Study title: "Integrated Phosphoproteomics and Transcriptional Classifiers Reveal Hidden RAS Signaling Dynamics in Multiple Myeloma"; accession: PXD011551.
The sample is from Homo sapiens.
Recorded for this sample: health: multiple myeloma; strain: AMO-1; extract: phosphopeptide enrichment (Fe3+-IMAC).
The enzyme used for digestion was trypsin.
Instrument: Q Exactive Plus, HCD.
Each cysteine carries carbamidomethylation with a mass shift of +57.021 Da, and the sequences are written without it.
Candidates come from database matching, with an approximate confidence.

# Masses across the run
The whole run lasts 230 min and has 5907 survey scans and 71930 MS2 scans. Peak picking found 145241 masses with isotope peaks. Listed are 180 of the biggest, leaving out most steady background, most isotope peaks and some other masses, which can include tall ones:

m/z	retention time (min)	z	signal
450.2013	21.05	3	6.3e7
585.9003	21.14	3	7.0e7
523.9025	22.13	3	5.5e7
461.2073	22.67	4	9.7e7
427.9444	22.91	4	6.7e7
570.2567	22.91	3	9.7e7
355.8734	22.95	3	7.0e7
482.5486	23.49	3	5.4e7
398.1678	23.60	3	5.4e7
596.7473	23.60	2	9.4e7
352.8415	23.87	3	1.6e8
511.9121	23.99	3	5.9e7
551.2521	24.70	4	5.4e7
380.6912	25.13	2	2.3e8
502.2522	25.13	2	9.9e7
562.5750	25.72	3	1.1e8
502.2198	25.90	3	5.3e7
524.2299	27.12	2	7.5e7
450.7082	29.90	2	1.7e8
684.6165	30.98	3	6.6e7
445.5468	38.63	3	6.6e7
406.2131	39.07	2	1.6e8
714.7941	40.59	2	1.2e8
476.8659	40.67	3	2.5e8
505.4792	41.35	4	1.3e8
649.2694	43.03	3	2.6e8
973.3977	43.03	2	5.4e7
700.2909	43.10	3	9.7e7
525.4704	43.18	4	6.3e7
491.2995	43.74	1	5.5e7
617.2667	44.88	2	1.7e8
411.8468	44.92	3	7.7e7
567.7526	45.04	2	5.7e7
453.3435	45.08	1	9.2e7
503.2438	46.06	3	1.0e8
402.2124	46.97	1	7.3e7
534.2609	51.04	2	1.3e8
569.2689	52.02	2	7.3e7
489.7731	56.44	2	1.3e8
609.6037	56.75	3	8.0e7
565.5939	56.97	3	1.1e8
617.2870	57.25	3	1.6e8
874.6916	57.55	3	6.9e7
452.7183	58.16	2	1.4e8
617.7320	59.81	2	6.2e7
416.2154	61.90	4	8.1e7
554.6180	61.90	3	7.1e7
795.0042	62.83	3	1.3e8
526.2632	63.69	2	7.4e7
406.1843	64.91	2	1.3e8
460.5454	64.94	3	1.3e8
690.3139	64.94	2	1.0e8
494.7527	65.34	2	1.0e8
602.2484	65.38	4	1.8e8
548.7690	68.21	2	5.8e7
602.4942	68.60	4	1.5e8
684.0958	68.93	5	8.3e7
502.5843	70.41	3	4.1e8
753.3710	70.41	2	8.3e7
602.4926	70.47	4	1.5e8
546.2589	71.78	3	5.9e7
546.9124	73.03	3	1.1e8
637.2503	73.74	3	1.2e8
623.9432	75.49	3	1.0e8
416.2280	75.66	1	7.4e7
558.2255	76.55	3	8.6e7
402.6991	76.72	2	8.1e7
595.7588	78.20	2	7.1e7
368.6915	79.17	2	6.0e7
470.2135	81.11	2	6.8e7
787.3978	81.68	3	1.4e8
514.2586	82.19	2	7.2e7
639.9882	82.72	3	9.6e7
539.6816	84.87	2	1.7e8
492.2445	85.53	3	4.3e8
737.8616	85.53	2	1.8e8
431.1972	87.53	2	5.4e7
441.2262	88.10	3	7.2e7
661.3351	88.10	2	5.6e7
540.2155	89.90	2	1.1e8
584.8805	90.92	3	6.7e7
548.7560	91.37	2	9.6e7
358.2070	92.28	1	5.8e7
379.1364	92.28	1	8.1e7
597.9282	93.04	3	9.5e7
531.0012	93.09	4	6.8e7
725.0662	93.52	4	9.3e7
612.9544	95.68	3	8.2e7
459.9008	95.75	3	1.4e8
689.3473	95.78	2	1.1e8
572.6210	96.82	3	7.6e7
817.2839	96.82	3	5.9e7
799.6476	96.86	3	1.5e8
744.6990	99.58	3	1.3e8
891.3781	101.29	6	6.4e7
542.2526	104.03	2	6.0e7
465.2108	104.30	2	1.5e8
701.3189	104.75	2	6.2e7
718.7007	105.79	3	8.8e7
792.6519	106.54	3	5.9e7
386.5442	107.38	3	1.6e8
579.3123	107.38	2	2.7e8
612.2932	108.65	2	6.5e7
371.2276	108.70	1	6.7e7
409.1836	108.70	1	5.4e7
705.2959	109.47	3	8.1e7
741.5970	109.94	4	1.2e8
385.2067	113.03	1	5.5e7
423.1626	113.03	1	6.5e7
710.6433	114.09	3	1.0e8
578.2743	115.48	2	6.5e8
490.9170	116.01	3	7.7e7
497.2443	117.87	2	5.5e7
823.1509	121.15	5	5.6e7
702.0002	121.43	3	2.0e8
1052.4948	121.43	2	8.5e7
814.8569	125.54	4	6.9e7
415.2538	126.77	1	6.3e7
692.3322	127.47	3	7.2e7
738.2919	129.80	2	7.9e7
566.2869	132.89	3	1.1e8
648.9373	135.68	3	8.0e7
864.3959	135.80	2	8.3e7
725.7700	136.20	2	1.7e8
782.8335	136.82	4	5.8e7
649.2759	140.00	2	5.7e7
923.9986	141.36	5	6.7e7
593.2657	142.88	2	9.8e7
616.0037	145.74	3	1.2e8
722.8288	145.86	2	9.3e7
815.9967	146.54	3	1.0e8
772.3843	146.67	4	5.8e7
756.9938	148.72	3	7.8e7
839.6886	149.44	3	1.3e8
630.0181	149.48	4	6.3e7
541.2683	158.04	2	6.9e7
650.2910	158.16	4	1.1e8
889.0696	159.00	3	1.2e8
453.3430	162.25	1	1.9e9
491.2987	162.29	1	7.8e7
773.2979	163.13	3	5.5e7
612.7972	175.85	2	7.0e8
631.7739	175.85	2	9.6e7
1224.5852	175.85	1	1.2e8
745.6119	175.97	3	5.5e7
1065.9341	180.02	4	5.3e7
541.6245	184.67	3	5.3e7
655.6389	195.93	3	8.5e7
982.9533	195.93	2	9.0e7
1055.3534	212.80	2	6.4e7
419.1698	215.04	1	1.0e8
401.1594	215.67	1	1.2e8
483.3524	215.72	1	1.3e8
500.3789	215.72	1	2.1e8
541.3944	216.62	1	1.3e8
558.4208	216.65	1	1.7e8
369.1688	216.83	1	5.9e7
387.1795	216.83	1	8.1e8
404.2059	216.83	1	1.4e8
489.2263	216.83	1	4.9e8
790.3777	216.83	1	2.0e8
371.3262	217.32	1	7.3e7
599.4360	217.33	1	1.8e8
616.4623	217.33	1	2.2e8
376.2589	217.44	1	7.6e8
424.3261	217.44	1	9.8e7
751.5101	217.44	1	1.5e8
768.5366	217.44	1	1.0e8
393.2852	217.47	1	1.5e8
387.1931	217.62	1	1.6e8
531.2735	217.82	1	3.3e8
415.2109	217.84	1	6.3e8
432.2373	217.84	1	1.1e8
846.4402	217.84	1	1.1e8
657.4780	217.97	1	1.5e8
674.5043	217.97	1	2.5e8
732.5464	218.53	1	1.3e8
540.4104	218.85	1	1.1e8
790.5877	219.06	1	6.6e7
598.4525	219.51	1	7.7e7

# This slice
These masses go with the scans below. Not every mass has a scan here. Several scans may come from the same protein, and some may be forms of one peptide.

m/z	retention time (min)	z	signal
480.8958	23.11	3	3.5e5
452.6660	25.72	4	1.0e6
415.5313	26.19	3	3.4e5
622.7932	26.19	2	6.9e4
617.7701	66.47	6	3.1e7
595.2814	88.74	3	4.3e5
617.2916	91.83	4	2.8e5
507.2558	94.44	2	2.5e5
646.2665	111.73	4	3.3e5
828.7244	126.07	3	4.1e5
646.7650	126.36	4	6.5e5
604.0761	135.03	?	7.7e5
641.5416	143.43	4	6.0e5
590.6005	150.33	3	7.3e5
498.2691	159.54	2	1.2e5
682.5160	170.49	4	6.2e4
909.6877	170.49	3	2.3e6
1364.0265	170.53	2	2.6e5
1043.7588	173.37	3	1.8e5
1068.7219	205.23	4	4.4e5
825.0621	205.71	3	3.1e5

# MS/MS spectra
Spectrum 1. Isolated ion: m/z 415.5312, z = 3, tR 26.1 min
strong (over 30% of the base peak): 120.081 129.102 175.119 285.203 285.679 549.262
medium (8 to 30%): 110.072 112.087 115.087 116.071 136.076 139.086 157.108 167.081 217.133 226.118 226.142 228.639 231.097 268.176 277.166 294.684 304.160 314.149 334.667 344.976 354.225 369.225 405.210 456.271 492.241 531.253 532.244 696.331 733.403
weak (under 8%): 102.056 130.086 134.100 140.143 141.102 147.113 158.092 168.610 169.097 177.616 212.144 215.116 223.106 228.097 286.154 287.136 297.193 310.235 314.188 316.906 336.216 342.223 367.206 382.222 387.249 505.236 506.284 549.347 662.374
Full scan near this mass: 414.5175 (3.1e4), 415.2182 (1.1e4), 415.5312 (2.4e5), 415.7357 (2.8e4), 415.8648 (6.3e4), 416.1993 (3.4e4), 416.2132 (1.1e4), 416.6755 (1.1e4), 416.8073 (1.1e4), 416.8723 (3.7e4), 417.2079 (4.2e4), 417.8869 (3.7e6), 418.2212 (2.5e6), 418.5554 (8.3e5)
Best hit: RKS[Phospho]PFGSTER
Match confidence: 0.99
Runners-up: n/a
From: Male-specific lethal 1 homolog (MSL1, Q68DK7)
Annotated peaks:
ion	m/z
immonium E	102.06
immonium R-NH3	112.09
immonium F	120.08
b2-H2O(2+)	134.10
y1-H2O	157.11
y1-NH3	158.09
y1	175.12
b3-H3PO4(2+)	177.62
b4-H3PO4(2+)	226.14
int(TE)	231.10
b2-NH3	268.18
b2	285.20
y2-H2O	286.15
y2-NH3	287.14
y2	304.16
b3-H3PO4	354.23
y3	405.21
y4	492.24

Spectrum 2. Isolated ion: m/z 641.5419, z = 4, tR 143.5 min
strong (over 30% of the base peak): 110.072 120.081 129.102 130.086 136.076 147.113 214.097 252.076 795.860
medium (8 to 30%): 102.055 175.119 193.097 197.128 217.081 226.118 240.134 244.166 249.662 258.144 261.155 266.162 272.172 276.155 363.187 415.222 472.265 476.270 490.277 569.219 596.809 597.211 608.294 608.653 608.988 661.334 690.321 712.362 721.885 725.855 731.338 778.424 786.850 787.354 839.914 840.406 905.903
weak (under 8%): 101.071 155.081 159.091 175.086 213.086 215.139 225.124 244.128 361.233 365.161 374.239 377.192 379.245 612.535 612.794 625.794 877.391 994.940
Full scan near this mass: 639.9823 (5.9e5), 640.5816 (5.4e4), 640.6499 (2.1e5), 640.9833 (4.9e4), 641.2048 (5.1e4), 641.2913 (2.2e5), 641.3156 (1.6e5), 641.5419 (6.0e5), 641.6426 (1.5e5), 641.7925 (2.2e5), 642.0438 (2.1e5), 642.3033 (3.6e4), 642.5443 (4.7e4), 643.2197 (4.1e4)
Best hit: HKLFQGYET[Phospho]EEREETELSEK as its M+1 isotope
Match confidence: 0.90
Runners-up: HKLFQGYETEEREET[Phospho]ELSEK as its M+1 isotope, probability 0.10
Positional isomers that this scan does not fully resolve.
From: Male-specific lethal 1 homolog (MSL1, Q68DK7)
Annotated peaks (top candidate):
ion	m/z
immonium Q	101.07
immonium E	102.06
immonium H	110.07
immonium F	120.08
y1-H2O	129.10
y1-NH3	130.09
immonium Y	136.08
y1	147.11
y2-H2O	258.14
b2	266.16
y2	276.16
b3-H2O	361.23
y3	363.19
b3	379.25
y4	476.27
b10-H3PO4(2+)	608.29
y12-H3PO4(2+)	731.34
y13-H3PO4(2+)	795.86
y14-H3PO4(2+)	877.39
y15-H3PO4(2+)	905.90

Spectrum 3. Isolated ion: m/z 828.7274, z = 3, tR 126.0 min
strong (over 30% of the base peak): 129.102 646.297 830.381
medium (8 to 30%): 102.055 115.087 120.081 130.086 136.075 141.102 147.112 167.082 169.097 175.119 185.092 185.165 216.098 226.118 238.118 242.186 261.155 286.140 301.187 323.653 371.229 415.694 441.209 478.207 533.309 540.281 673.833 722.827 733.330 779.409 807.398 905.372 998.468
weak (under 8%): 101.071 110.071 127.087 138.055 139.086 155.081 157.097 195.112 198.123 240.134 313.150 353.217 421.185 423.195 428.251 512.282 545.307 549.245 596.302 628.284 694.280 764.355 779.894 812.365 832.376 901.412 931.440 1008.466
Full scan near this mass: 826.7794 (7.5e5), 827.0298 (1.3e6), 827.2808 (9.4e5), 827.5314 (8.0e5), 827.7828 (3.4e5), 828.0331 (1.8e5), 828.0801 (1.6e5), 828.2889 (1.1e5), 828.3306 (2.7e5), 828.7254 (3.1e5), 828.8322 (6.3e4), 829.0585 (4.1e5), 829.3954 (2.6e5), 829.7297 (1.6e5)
Best hit: LKEPGPPLASSQGGS[Phospho]PAPSPAGCGGK
Match confidence: 0.75
Runners-up: LKEPGPPLASS[Phospho]QGGSPAPSPAGCGGK, probability 0.10; LKEPGPPLAS[Phospho]SQGGSPAPSPAGCGGK, probability 0.10
Positional isomers that this scan does not fully resolve.
From: Male-specific lethal 1 homolog (MSL1, Q68DK7)
Annotated peaks (top candidate):
ion	m/z
immonium Q	101.07
immonium E	102.06
y1-H2O	129.10
y1-NH3	130.09
y1	147.11
int(PAG)	226.12
b2	242.19
y3	261.16
int(SPAG)	313.15
y7(2+)	323.65
b3-H2O	353.22
b3	371.23
y9(2+)	415.69
y4	421.19
y5	478.21
int(PGPPLA)	533.31
y6	549.25
y7	646.30
y8	733.33
y9-H2O	812.37
y9	830.38
y10	901.41
y21-H3PO4(2+)	931.44
y11	998.47

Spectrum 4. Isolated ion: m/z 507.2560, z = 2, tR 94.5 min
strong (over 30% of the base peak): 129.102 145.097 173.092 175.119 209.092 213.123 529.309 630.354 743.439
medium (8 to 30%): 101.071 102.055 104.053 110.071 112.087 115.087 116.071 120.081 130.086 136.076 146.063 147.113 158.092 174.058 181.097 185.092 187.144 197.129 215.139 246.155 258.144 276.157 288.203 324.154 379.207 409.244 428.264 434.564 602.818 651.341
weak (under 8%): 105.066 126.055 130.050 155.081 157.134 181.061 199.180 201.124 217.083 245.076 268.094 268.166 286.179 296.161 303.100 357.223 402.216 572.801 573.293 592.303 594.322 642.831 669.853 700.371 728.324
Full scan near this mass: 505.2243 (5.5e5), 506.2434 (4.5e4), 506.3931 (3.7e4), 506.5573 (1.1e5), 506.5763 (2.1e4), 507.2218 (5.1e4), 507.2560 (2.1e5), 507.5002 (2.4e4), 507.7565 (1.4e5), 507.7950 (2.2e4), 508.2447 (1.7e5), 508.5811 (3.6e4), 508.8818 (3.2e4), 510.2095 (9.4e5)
Best hit: TAITTAS[Phospho]IR
Match confidence: 0.95
Runners-up: n/a
From: Hyccin 2 (HYCC2, Q8IXS8)
Annotated peaks:
ion	m/z
immonium R-NH3	112.09
a2	145.10
b2-H2O	155.08
y1-NH3	158.09
b2	173.09
y1	175.12
b3-H2O	268.17
b3	286.18
y2	288.20
y3-H3PO4	357.22
y4-H3PO4	428.26
y5-H3PO4	529.31
y6-H3PO4	630.35
y7-H3PO4	743.44

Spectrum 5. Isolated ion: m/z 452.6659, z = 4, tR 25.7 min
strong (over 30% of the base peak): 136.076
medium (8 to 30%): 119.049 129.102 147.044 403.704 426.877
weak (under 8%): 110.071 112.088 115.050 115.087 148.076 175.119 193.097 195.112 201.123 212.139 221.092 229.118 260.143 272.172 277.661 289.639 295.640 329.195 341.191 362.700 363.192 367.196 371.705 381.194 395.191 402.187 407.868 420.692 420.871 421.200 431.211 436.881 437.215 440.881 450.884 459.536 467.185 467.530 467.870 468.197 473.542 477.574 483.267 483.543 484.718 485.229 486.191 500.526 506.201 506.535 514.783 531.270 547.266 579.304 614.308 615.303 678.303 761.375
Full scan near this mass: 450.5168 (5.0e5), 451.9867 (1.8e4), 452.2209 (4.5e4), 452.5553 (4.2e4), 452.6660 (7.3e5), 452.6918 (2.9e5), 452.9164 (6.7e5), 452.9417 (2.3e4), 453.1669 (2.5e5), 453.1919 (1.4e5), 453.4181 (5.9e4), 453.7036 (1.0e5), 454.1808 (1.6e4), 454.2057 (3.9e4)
Best hit: no reliable match

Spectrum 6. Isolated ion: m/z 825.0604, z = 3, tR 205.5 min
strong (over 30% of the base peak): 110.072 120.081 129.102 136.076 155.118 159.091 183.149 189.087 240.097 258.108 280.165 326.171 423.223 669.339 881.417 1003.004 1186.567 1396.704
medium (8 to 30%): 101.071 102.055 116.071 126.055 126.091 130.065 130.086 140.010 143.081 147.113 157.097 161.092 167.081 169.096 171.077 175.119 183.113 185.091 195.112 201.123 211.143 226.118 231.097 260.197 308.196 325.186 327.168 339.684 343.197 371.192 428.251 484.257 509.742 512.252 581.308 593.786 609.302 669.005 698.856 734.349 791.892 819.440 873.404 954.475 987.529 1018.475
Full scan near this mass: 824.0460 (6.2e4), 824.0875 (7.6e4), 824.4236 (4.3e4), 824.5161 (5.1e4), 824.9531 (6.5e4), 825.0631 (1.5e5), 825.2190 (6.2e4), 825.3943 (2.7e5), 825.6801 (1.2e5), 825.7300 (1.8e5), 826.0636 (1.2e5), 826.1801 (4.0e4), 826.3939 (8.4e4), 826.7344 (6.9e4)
Best hit: TSS[Phospho]LPPLDWPLPAHFGQCELK
Match confidence: 0.75
Runners-up: TS[Phospho]SLPPLDWPLPAHFGQCELK, probability 0.15
Positional isomers that this scan does not fully resolve.
From: Nuclear factor of activated T-cells, cytoplasmic 3 (NFATC3, Q12968)
Annotated peaks (top candidate):
ion	m/z
immonium Q	101.07
immonium E	102.06
immonium H	110.07
immonium F	120.08
y1-H2O	129.10
y1-NH3	130.09
y1	147.11
immonium W	159.09
a2	161.09
int(PA)	169.10
b2-H2O	171.08
int(LP-CO)	183.15
b2	189.09
int(PP)	195.11
int(LP)	211.14
b3-H3PO4	258.11
y2	260.20
int(LPP)	308.20
int(PLD)	326.17
b4-H3PO4	371.19
int(PPLD)	423.22
y8(2+)	509.74
int(PLDW)	512.25
y10(2+)	593.79
int(PPLDW)	609.30
y12(2+)	698.86
y6	734.35
y13(2+)	791.89
y7	881.42
y16(2+)	954.48
y17(2+)	1003.00
y8	1018.48
y10	1186.57
y12	1396.70

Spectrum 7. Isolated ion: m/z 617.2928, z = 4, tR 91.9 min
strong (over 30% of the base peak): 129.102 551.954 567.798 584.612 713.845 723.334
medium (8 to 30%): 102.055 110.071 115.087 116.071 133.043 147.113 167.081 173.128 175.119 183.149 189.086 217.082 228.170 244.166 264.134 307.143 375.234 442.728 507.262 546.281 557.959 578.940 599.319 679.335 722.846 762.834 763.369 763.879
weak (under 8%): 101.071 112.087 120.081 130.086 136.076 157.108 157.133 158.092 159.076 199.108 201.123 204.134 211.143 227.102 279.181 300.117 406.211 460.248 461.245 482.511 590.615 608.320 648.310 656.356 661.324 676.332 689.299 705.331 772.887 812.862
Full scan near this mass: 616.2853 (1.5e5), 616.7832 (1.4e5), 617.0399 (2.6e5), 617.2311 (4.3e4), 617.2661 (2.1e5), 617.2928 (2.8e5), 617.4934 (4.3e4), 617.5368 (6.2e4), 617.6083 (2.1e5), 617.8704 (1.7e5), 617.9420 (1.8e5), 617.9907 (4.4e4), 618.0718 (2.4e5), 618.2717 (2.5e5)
Best hit: TPKHS[Phospho]PIKEEPCGSLSETVCK as its M+2 isotope
Match confidence: 0.65
Runners-up: TPKHSPIKEEPCGS[Phospho]LSETVCK as its M+2 isotope, probability 0.20
Positional isomers that this scan does not fully resolve.
From: Male-specific lethal 1 homolog (MSL1, Q68DK7)
Annotated peaks (top candidate):
ion	m/z
immonium E	102.06
immonium H	110.07
y1-H2O	129.10
y1-NH3	130.09
immonium C(cam)	133.04
y1	147.11
b2	199.11
y2	307.14
y3	406.21
y4	507.26
y6	723.33
b13-NH3(2+)	762.83

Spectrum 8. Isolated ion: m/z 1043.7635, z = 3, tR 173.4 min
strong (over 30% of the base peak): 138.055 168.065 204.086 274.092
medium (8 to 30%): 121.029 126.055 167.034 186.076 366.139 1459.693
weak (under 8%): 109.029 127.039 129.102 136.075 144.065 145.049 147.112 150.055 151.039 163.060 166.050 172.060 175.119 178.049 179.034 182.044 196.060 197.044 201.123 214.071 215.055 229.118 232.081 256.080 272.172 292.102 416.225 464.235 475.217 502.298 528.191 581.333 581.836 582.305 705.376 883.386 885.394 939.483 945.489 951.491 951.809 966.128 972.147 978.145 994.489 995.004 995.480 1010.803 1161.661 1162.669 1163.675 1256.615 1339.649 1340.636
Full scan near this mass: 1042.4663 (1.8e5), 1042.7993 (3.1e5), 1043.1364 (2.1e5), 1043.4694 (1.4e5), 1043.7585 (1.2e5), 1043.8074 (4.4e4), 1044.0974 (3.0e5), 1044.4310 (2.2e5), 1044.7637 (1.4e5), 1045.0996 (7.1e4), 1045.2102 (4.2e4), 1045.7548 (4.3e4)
Best hit: DIYTFDGALN[Glycan:HexNAc3Hex6NeuAc1]K
Match confidence: 0.90
Runners-up: n/a
From: Leukocyte surface antigen CD47 (CD47, Q08722)
Annotated peaks:
ion	m/z
y1-H2O	129.10
immonium Y	136.08
oxonium HexNAc fragment	138.06
oxonium HexNAc fragment	144.07
y1	147.11
oxonium HexNAc-2H2O	168.07
oxonium HexNAc-H2O	186.08
a2	201.12
oxonium HexNAc	204.09
b2	229.12
oxonium NeuAc-H2O	274.09
oxonium NeuAc	292.10
oxonium HexHexNAc	366.14
b4-H2O	475.22
y5	502.30
oxonium Hex2HexNAc	528.19
b8	883.39
Y0	1256.62
Y1	1459.69

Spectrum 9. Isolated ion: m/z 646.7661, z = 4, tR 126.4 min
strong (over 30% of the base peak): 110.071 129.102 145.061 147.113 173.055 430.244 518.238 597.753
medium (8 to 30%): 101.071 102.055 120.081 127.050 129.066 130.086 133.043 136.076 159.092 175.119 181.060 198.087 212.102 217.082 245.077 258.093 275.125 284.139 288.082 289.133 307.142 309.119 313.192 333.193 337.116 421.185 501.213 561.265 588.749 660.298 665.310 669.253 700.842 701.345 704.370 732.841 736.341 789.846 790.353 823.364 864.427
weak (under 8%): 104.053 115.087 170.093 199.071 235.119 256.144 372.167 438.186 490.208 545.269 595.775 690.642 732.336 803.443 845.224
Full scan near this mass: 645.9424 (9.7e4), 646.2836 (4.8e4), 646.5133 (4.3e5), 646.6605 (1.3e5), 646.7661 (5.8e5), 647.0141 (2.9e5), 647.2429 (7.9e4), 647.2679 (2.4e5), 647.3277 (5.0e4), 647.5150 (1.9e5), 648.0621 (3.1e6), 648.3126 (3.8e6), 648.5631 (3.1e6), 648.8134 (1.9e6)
Best hit: N[Deamidated]GDECAYHHPIS[Phospho]PCKAFPNCK as its M+1 isotope
Match confidence: 0.90
Runners-up: n/a
From: Zinc finger CCCH domain-containing protein 14 (ZC3H14, Q6PJT7)
Annotated peaks:
ion	m/z
immonium E	102.06
immonium H	110.07
immonium F	120.08
y1-H2O	129.10
y1-NH3	130.09
immonium C(cam)	133.04
immonium Y	136.08
a2	145.06
y1	147.11
b2	173.06
b3	288.08
y2-H2O	289.13
y2	307.14
int(AYH)	372.17
y3	421.19
int(YHH)	438.19
y4-NH3	501.21
y4	518.24
y9(2+)	561.27
y10-H3PO4(2+)	595.78
y5	665.31
y12-H3PO4(2+)	700.84
int(PCKAFP)	701.35
y6	736.34

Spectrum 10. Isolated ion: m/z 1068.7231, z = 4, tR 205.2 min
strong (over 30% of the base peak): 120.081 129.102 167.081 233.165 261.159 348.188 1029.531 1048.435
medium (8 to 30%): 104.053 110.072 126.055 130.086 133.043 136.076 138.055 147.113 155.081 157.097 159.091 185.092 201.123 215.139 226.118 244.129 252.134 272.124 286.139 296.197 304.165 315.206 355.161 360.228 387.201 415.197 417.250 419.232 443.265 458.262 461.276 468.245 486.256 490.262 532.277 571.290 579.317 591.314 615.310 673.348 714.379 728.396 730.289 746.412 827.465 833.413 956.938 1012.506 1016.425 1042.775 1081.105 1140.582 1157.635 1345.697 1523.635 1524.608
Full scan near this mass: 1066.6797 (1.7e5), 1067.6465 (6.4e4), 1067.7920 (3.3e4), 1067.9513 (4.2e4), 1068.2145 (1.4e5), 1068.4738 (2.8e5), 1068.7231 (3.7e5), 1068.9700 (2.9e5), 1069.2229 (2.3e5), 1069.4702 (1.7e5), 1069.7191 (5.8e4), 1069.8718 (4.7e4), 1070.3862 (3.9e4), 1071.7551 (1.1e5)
Best hit: FIVTLDGVPS[Phospho]PPGYMSDQEEDMCFEGMKPVNQTAASNK as its M+2 isotope
Match confidence: 0.55
Runners-up: FIVTLDGVPSPPGYMS[Phospho]DQEEDMCFEGMKPVNQTAASNK as its M+2 isotope, probability 0.30; FIVTLDGVPSPPGY[Phospho]MSDQEEDMCFEGMKPVNQTAASNK as its M+2 isotope, probability 0.05
Positional isomers that this scan does not fully resolve.
From: Zinc finger CCCH domain-containing protein 14 (ZC3H14, Q6PJT7)
Annotated peaks (top candidate):
ion	m/z
immonium M	104.05
immonium F	120.08
y1-H2O	129.10
y1-NH3	130.09
immonium C(cam)	133.04
immonium Y	136.08
y1	147.11
int(PG)	155.08
int(GV)	157.10
int(VT)	201.12
int(TL)	215.14
a2	233.17
y2-NH3	244.13
int(PPG)	252.13
b2	261.16
int(DGV)	272.12
int(LDG)	286.14
y3	348.19
b3	360.23
int(PPGY)	415.20
b4-H2O	443.27
b4	461.28
y5	490.26
y11(2+)	579.32
y6	591.31
y13(2+)	673.35
b7-H2O	728.40
b7	746.41
b8-H2O	827.47
y8	833.41
y17(2+)	956.94
y10-NH3	1012.51
y10	1029.53
y11	1157.64
y13	1345.70
y27-H2O(2+)	1523.64

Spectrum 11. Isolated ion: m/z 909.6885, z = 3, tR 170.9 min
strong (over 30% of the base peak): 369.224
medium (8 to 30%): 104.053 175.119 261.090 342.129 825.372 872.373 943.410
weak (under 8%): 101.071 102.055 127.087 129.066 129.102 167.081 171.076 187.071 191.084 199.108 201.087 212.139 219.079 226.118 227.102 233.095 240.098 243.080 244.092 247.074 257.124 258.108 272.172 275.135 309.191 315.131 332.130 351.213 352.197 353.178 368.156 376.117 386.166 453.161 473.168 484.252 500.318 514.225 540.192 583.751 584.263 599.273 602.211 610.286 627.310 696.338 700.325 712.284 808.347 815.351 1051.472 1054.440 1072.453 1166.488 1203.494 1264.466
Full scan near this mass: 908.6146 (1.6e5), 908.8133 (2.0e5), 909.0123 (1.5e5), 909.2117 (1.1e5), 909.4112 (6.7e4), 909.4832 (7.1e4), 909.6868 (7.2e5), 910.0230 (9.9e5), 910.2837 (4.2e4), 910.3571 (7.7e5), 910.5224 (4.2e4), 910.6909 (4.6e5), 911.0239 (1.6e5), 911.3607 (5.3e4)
Best hit: AGEQQLS[Phospho]EPEDMEMEAGDTDDPPR
Match confidence: 0.99
Runners-up: n/a
From: Ubiquitin carboxyl-terminal hydrolase 7 (USP7, Q93009)
Annotated peaks:
ion	m/z
a2	101.07
immonium E	102.06
immonium M	104.05
b2	129.07
y1	175.12
int(GE)	187.07
int(EP-CO)	199.11
int(EA)	201.09
int(DM-CO)	219.08
int(EP)	227.10
int(ME-CO)	233.10
b3-H2O	240.10
int(ME-H2O)	243.08
int(AGD)	244.09
int(DM)	247.07
int(QQ)	257.12
b3	258.11
int(ME)	261.09
y2	272.17
int(GEQ)	315.13
int(MEA)	332.13
int(PED)	342.13
y3-H2O	351.21
y3-NH3	352.20
b4-H2O	368.16
y3	369.22
int(EDM)	376.12
b4	386.17
int(PEDM)	473.17
y4	484.25
b5	514.23
y5	599.27
int(PEDME)	602.21
b6-NH3	610.29
b6	627.31
b7-H3PO4	696.34
y6	700.33
y7	815.35
b8-H3PO4	825.37
y8	872.37
y9	943.41
b10-H3PO4	1051.47
y10-H2O	1054.44
y10	1072.45
b11-H3PO4	1166.49
y11	1203.49
b11	1264.47

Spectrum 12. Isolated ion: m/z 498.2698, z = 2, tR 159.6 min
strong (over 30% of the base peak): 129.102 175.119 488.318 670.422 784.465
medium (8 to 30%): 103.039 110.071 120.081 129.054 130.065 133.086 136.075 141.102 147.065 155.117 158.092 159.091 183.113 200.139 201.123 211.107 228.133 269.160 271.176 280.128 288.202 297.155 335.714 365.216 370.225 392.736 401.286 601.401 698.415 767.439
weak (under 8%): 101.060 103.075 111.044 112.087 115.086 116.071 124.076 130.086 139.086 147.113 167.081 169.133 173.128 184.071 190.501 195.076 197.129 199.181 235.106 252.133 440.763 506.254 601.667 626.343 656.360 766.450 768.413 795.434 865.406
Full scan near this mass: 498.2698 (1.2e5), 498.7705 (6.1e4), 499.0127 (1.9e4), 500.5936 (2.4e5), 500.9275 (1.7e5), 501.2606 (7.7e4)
Best hit: INS[Phospho]LSLIR
Match confidence: 0.99
Runners-up: n/a
From: Hyccin 2 (HYCC2, Q8IXS8)
Annotated peaks:
ion	m/z
immonium R-NH3	112.09
y1-NH3	158.09
int(LS-CO)	173.13
y1	175.12
int(LS-H2O)	183.11
a2	200.14
int(LS)	201.12
b2-NH3	211.11
b2	228.13
y2-NH3	271.18
y2	288.20
b3-H3PO4	297.16
y6-H3PO4(2+)	335.71
y7-H3PO4(2+)	392.74
y3	401.29
y4	488.32
y5	601.40
y6-H3PO4	670.42
y7-H3PO4	784.47

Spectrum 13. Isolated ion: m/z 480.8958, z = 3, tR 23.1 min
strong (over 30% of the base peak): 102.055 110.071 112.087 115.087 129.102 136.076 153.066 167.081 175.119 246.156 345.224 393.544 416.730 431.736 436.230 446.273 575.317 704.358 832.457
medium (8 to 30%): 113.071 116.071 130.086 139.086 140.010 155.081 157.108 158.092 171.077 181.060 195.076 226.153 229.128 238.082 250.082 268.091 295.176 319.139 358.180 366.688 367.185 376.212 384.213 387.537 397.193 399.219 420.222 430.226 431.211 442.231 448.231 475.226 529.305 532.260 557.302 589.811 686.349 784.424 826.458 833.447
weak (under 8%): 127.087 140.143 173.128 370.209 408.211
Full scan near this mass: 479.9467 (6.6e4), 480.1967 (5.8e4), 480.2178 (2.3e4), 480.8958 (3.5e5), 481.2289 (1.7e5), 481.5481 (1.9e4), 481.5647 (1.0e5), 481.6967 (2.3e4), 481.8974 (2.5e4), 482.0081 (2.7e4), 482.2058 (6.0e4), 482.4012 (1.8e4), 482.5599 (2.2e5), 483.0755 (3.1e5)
Best hit: ESS[Phospho]PKKEETVAR
Match confidence: 0.80
Runners-up: ES[Phospho]SPKKEETVAR, probability 0.20
Positional isomers that this scan does not fully resolve.
From: Male-specific lethal 1 homolog (MSL1, Q68DK7)
Annotated peaks (top candidate):
ion	m/z
a1	102.06
immonium R-NH3	112.09
y1-H2O	157.11
y1-NH3	158.09
y1	175.12
y2-NH3	229.13
y2	246.16
y3	345.22
y7(2+)	416.73
y4	446.27
y9(2+)	529.31
y5-H2O	557.30
y5	575.32
y6-H2O	686.35
y6	704.36
y7	832.46

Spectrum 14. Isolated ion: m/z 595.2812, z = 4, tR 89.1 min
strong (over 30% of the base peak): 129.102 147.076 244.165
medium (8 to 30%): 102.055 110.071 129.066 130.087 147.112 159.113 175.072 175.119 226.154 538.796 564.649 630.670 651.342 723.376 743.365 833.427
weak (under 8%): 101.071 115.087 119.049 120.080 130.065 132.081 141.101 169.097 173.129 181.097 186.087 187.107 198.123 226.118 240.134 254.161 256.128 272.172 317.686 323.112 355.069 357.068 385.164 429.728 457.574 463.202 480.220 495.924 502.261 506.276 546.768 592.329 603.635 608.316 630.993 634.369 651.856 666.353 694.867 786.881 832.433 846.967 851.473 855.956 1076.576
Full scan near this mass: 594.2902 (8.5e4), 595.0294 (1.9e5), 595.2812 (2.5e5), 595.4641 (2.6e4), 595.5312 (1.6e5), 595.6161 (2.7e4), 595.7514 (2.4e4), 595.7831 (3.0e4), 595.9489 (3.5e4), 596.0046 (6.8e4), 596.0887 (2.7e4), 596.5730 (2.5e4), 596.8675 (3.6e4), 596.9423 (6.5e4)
Best hit: SSVDT[Phospho]PPRLST[Phospho]PQKGPSTHPK as its M+1 isotope
Match confidence: 0.40
Runners-up: SSVDT[Phospho]PPRLS[Phospho]TPQKGPSTHPK as its M+1 isotope, probability 0.25; SSVDTPPRLS[Phospho]T[Phospho]PQKGPSTHPK as its M+1 isotope, probability 0.20
Positional isomers that this scan does not fully resolve.
From: Male-specific lethal 1 homolog (MSL1, Q68DK7)
Annotated peaks (top candidate):
ion	m/z
immonium Q	101.07
immonium H	110.07
y1-H2O	129.10
y1-NH3	130.09
a2	147.08
y1	147.11
b2	175.07
y2-H2O	226.15
y2	244.17
b3-H2O	256.13
y10(2+)	538.80
y6	666.35
y7	723.38
y8	851.47
y10	1076.58

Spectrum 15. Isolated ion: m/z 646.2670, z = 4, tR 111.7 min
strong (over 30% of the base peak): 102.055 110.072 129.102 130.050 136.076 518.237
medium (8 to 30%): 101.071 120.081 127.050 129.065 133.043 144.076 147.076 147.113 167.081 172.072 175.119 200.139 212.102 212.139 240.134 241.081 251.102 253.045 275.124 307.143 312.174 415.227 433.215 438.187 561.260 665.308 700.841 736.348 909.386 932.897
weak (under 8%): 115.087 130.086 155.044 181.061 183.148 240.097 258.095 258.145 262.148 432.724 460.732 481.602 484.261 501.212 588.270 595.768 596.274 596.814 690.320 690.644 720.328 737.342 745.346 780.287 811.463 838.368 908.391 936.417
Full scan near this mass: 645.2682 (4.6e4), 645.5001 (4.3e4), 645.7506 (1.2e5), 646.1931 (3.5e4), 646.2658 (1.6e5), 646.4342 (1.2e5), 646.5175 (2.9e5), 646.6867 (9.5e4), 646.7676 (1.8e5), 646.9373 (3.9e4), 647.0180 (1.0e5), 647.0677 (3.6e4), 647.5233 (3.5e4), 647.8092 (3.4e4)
Best hit: NGDECAYHHPIS[Phospho]PCKAFPNCK
Match confidence: 0.99
Runners-up: n/a
From: Zinc finger CCCH domain-containing protein 14 (ZC3H14, Q6PJT7)
Annotated peaks:
ion	m/z
immonium E	102.06
immonium H	110.07
immonium F	120.08
y1-H2O	129.10
y1-NH3	130.09
immonium C(cam)	133.04
immonium Y	136.08
a2	144.08
y1	147.11
b2-NH3	155.04
b2	172.07
y2	307.14
y7(2+)	432.72
int(YHH)	438.19
y4-NH3	501.21
y4	518.24
y9(2+)	561.26
y5	665.31
y12-H3PO4(2+)	700.84
y6	736.35

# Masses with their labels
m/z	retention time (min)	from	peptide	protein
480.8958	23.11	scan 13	ESS[Phospho]PKKEETVAR (site uncertain)	MSL1
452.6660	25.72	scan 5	unlabelled	-
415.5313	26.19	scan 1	RKS[Phospho]PFGSTER	MSL1
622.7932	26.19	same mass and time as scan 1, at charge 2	RKS[Phospho]PFGSTER	MSL1
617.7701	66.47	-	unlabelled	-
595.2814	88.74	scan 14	SSVDT[Phospho]PPRLST[Phospho]PQKGPSTHPK as its M+1 isotope (site uncertain)	MSL1
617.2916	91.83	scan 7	TPKHS[Phospho]PIKEEPCGSLSETVCK as its M+2 isotope (site uncertain)	MSL1
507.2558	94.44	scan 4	TAITTAS[Phospho]IR	HYCC2
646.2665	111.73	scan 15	NGDECAYHHPIS[Phospho]PCKAFPNCK	ZC3H14
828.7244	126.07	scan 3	LKEPGPPLASSQGGS[Phospho]PAPSPAGCGGK (site uncertain)	MSL1
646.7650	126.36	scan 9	N[Deamidated]GDECAYHHPIS[Phospho]PCKAFPNCK as its M+1 isotope	ZC3H14
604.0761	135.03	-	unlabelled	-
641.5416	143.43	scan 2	HKLFQGYET[Phospho]EEREETELSEK as its M+1 isotope (site uncertain)	MSL1
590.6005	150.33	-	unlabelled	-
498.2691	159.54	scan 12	INS[Phospho]LSLIR	HYCC2
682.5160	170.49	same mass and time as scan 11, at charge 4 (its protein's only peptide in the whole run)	AGEQQLS[Phospho]EPEDMEMEAGDTDDPPR	USP7 (rests on one peptide)
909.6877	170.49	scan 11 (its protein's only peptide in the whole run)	AGEQQLS[Phospho]EPEDMEMEAGDTDDPPR	USP7 (rests on one peptide)
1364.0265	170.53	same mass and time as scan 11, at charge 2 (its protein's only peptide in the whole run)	AGEQQLS[Phospho]EPEDMEMEAGDTDDPPR	USP7 (rests on one peptide)
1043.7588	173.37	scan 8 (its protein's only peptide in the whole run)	DIYTFDGALN[Glycan:HexNAc3Hex6NeuAc1]K	CD47 (rests on one peptide)
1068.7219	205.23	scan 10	FIVTLDGVPS[Phospho]PPGYMSDQEEDMCFEGMKPVNQTAASNK as its M+2 isotope (site uncertain)	ZC3H14
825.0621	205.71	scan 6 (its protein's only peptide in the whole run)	TSS[Phospho]LPPLDWPLPAHFGQCELK (site uncertain)	NFATC3 (rests on one peptide)

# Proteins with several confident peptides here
- Scans 1, 2, 3, 7, 13 and 14: 6 peptides of Male-specific lethal 1 homolog (MSL1, Q68DK7). These scans cover residues 52-77, 280-299, 331-340, 358-378, 392-412 and 448-459 of its 614 residues.
- Scans 4 and 12: 2 peptides of Hyccin 2 (HYCC2, Q8IXS8). These scans cover residues 315-323 and 440-447 of its 530 residues.
- Scans 9, 10 and 15: 2 peptides of Zinc finger CCCH domain-containing protein 14 (ZC3H14, Q6PJT7). These scans cover residues 518-555 and 609-629 of its 736 residues.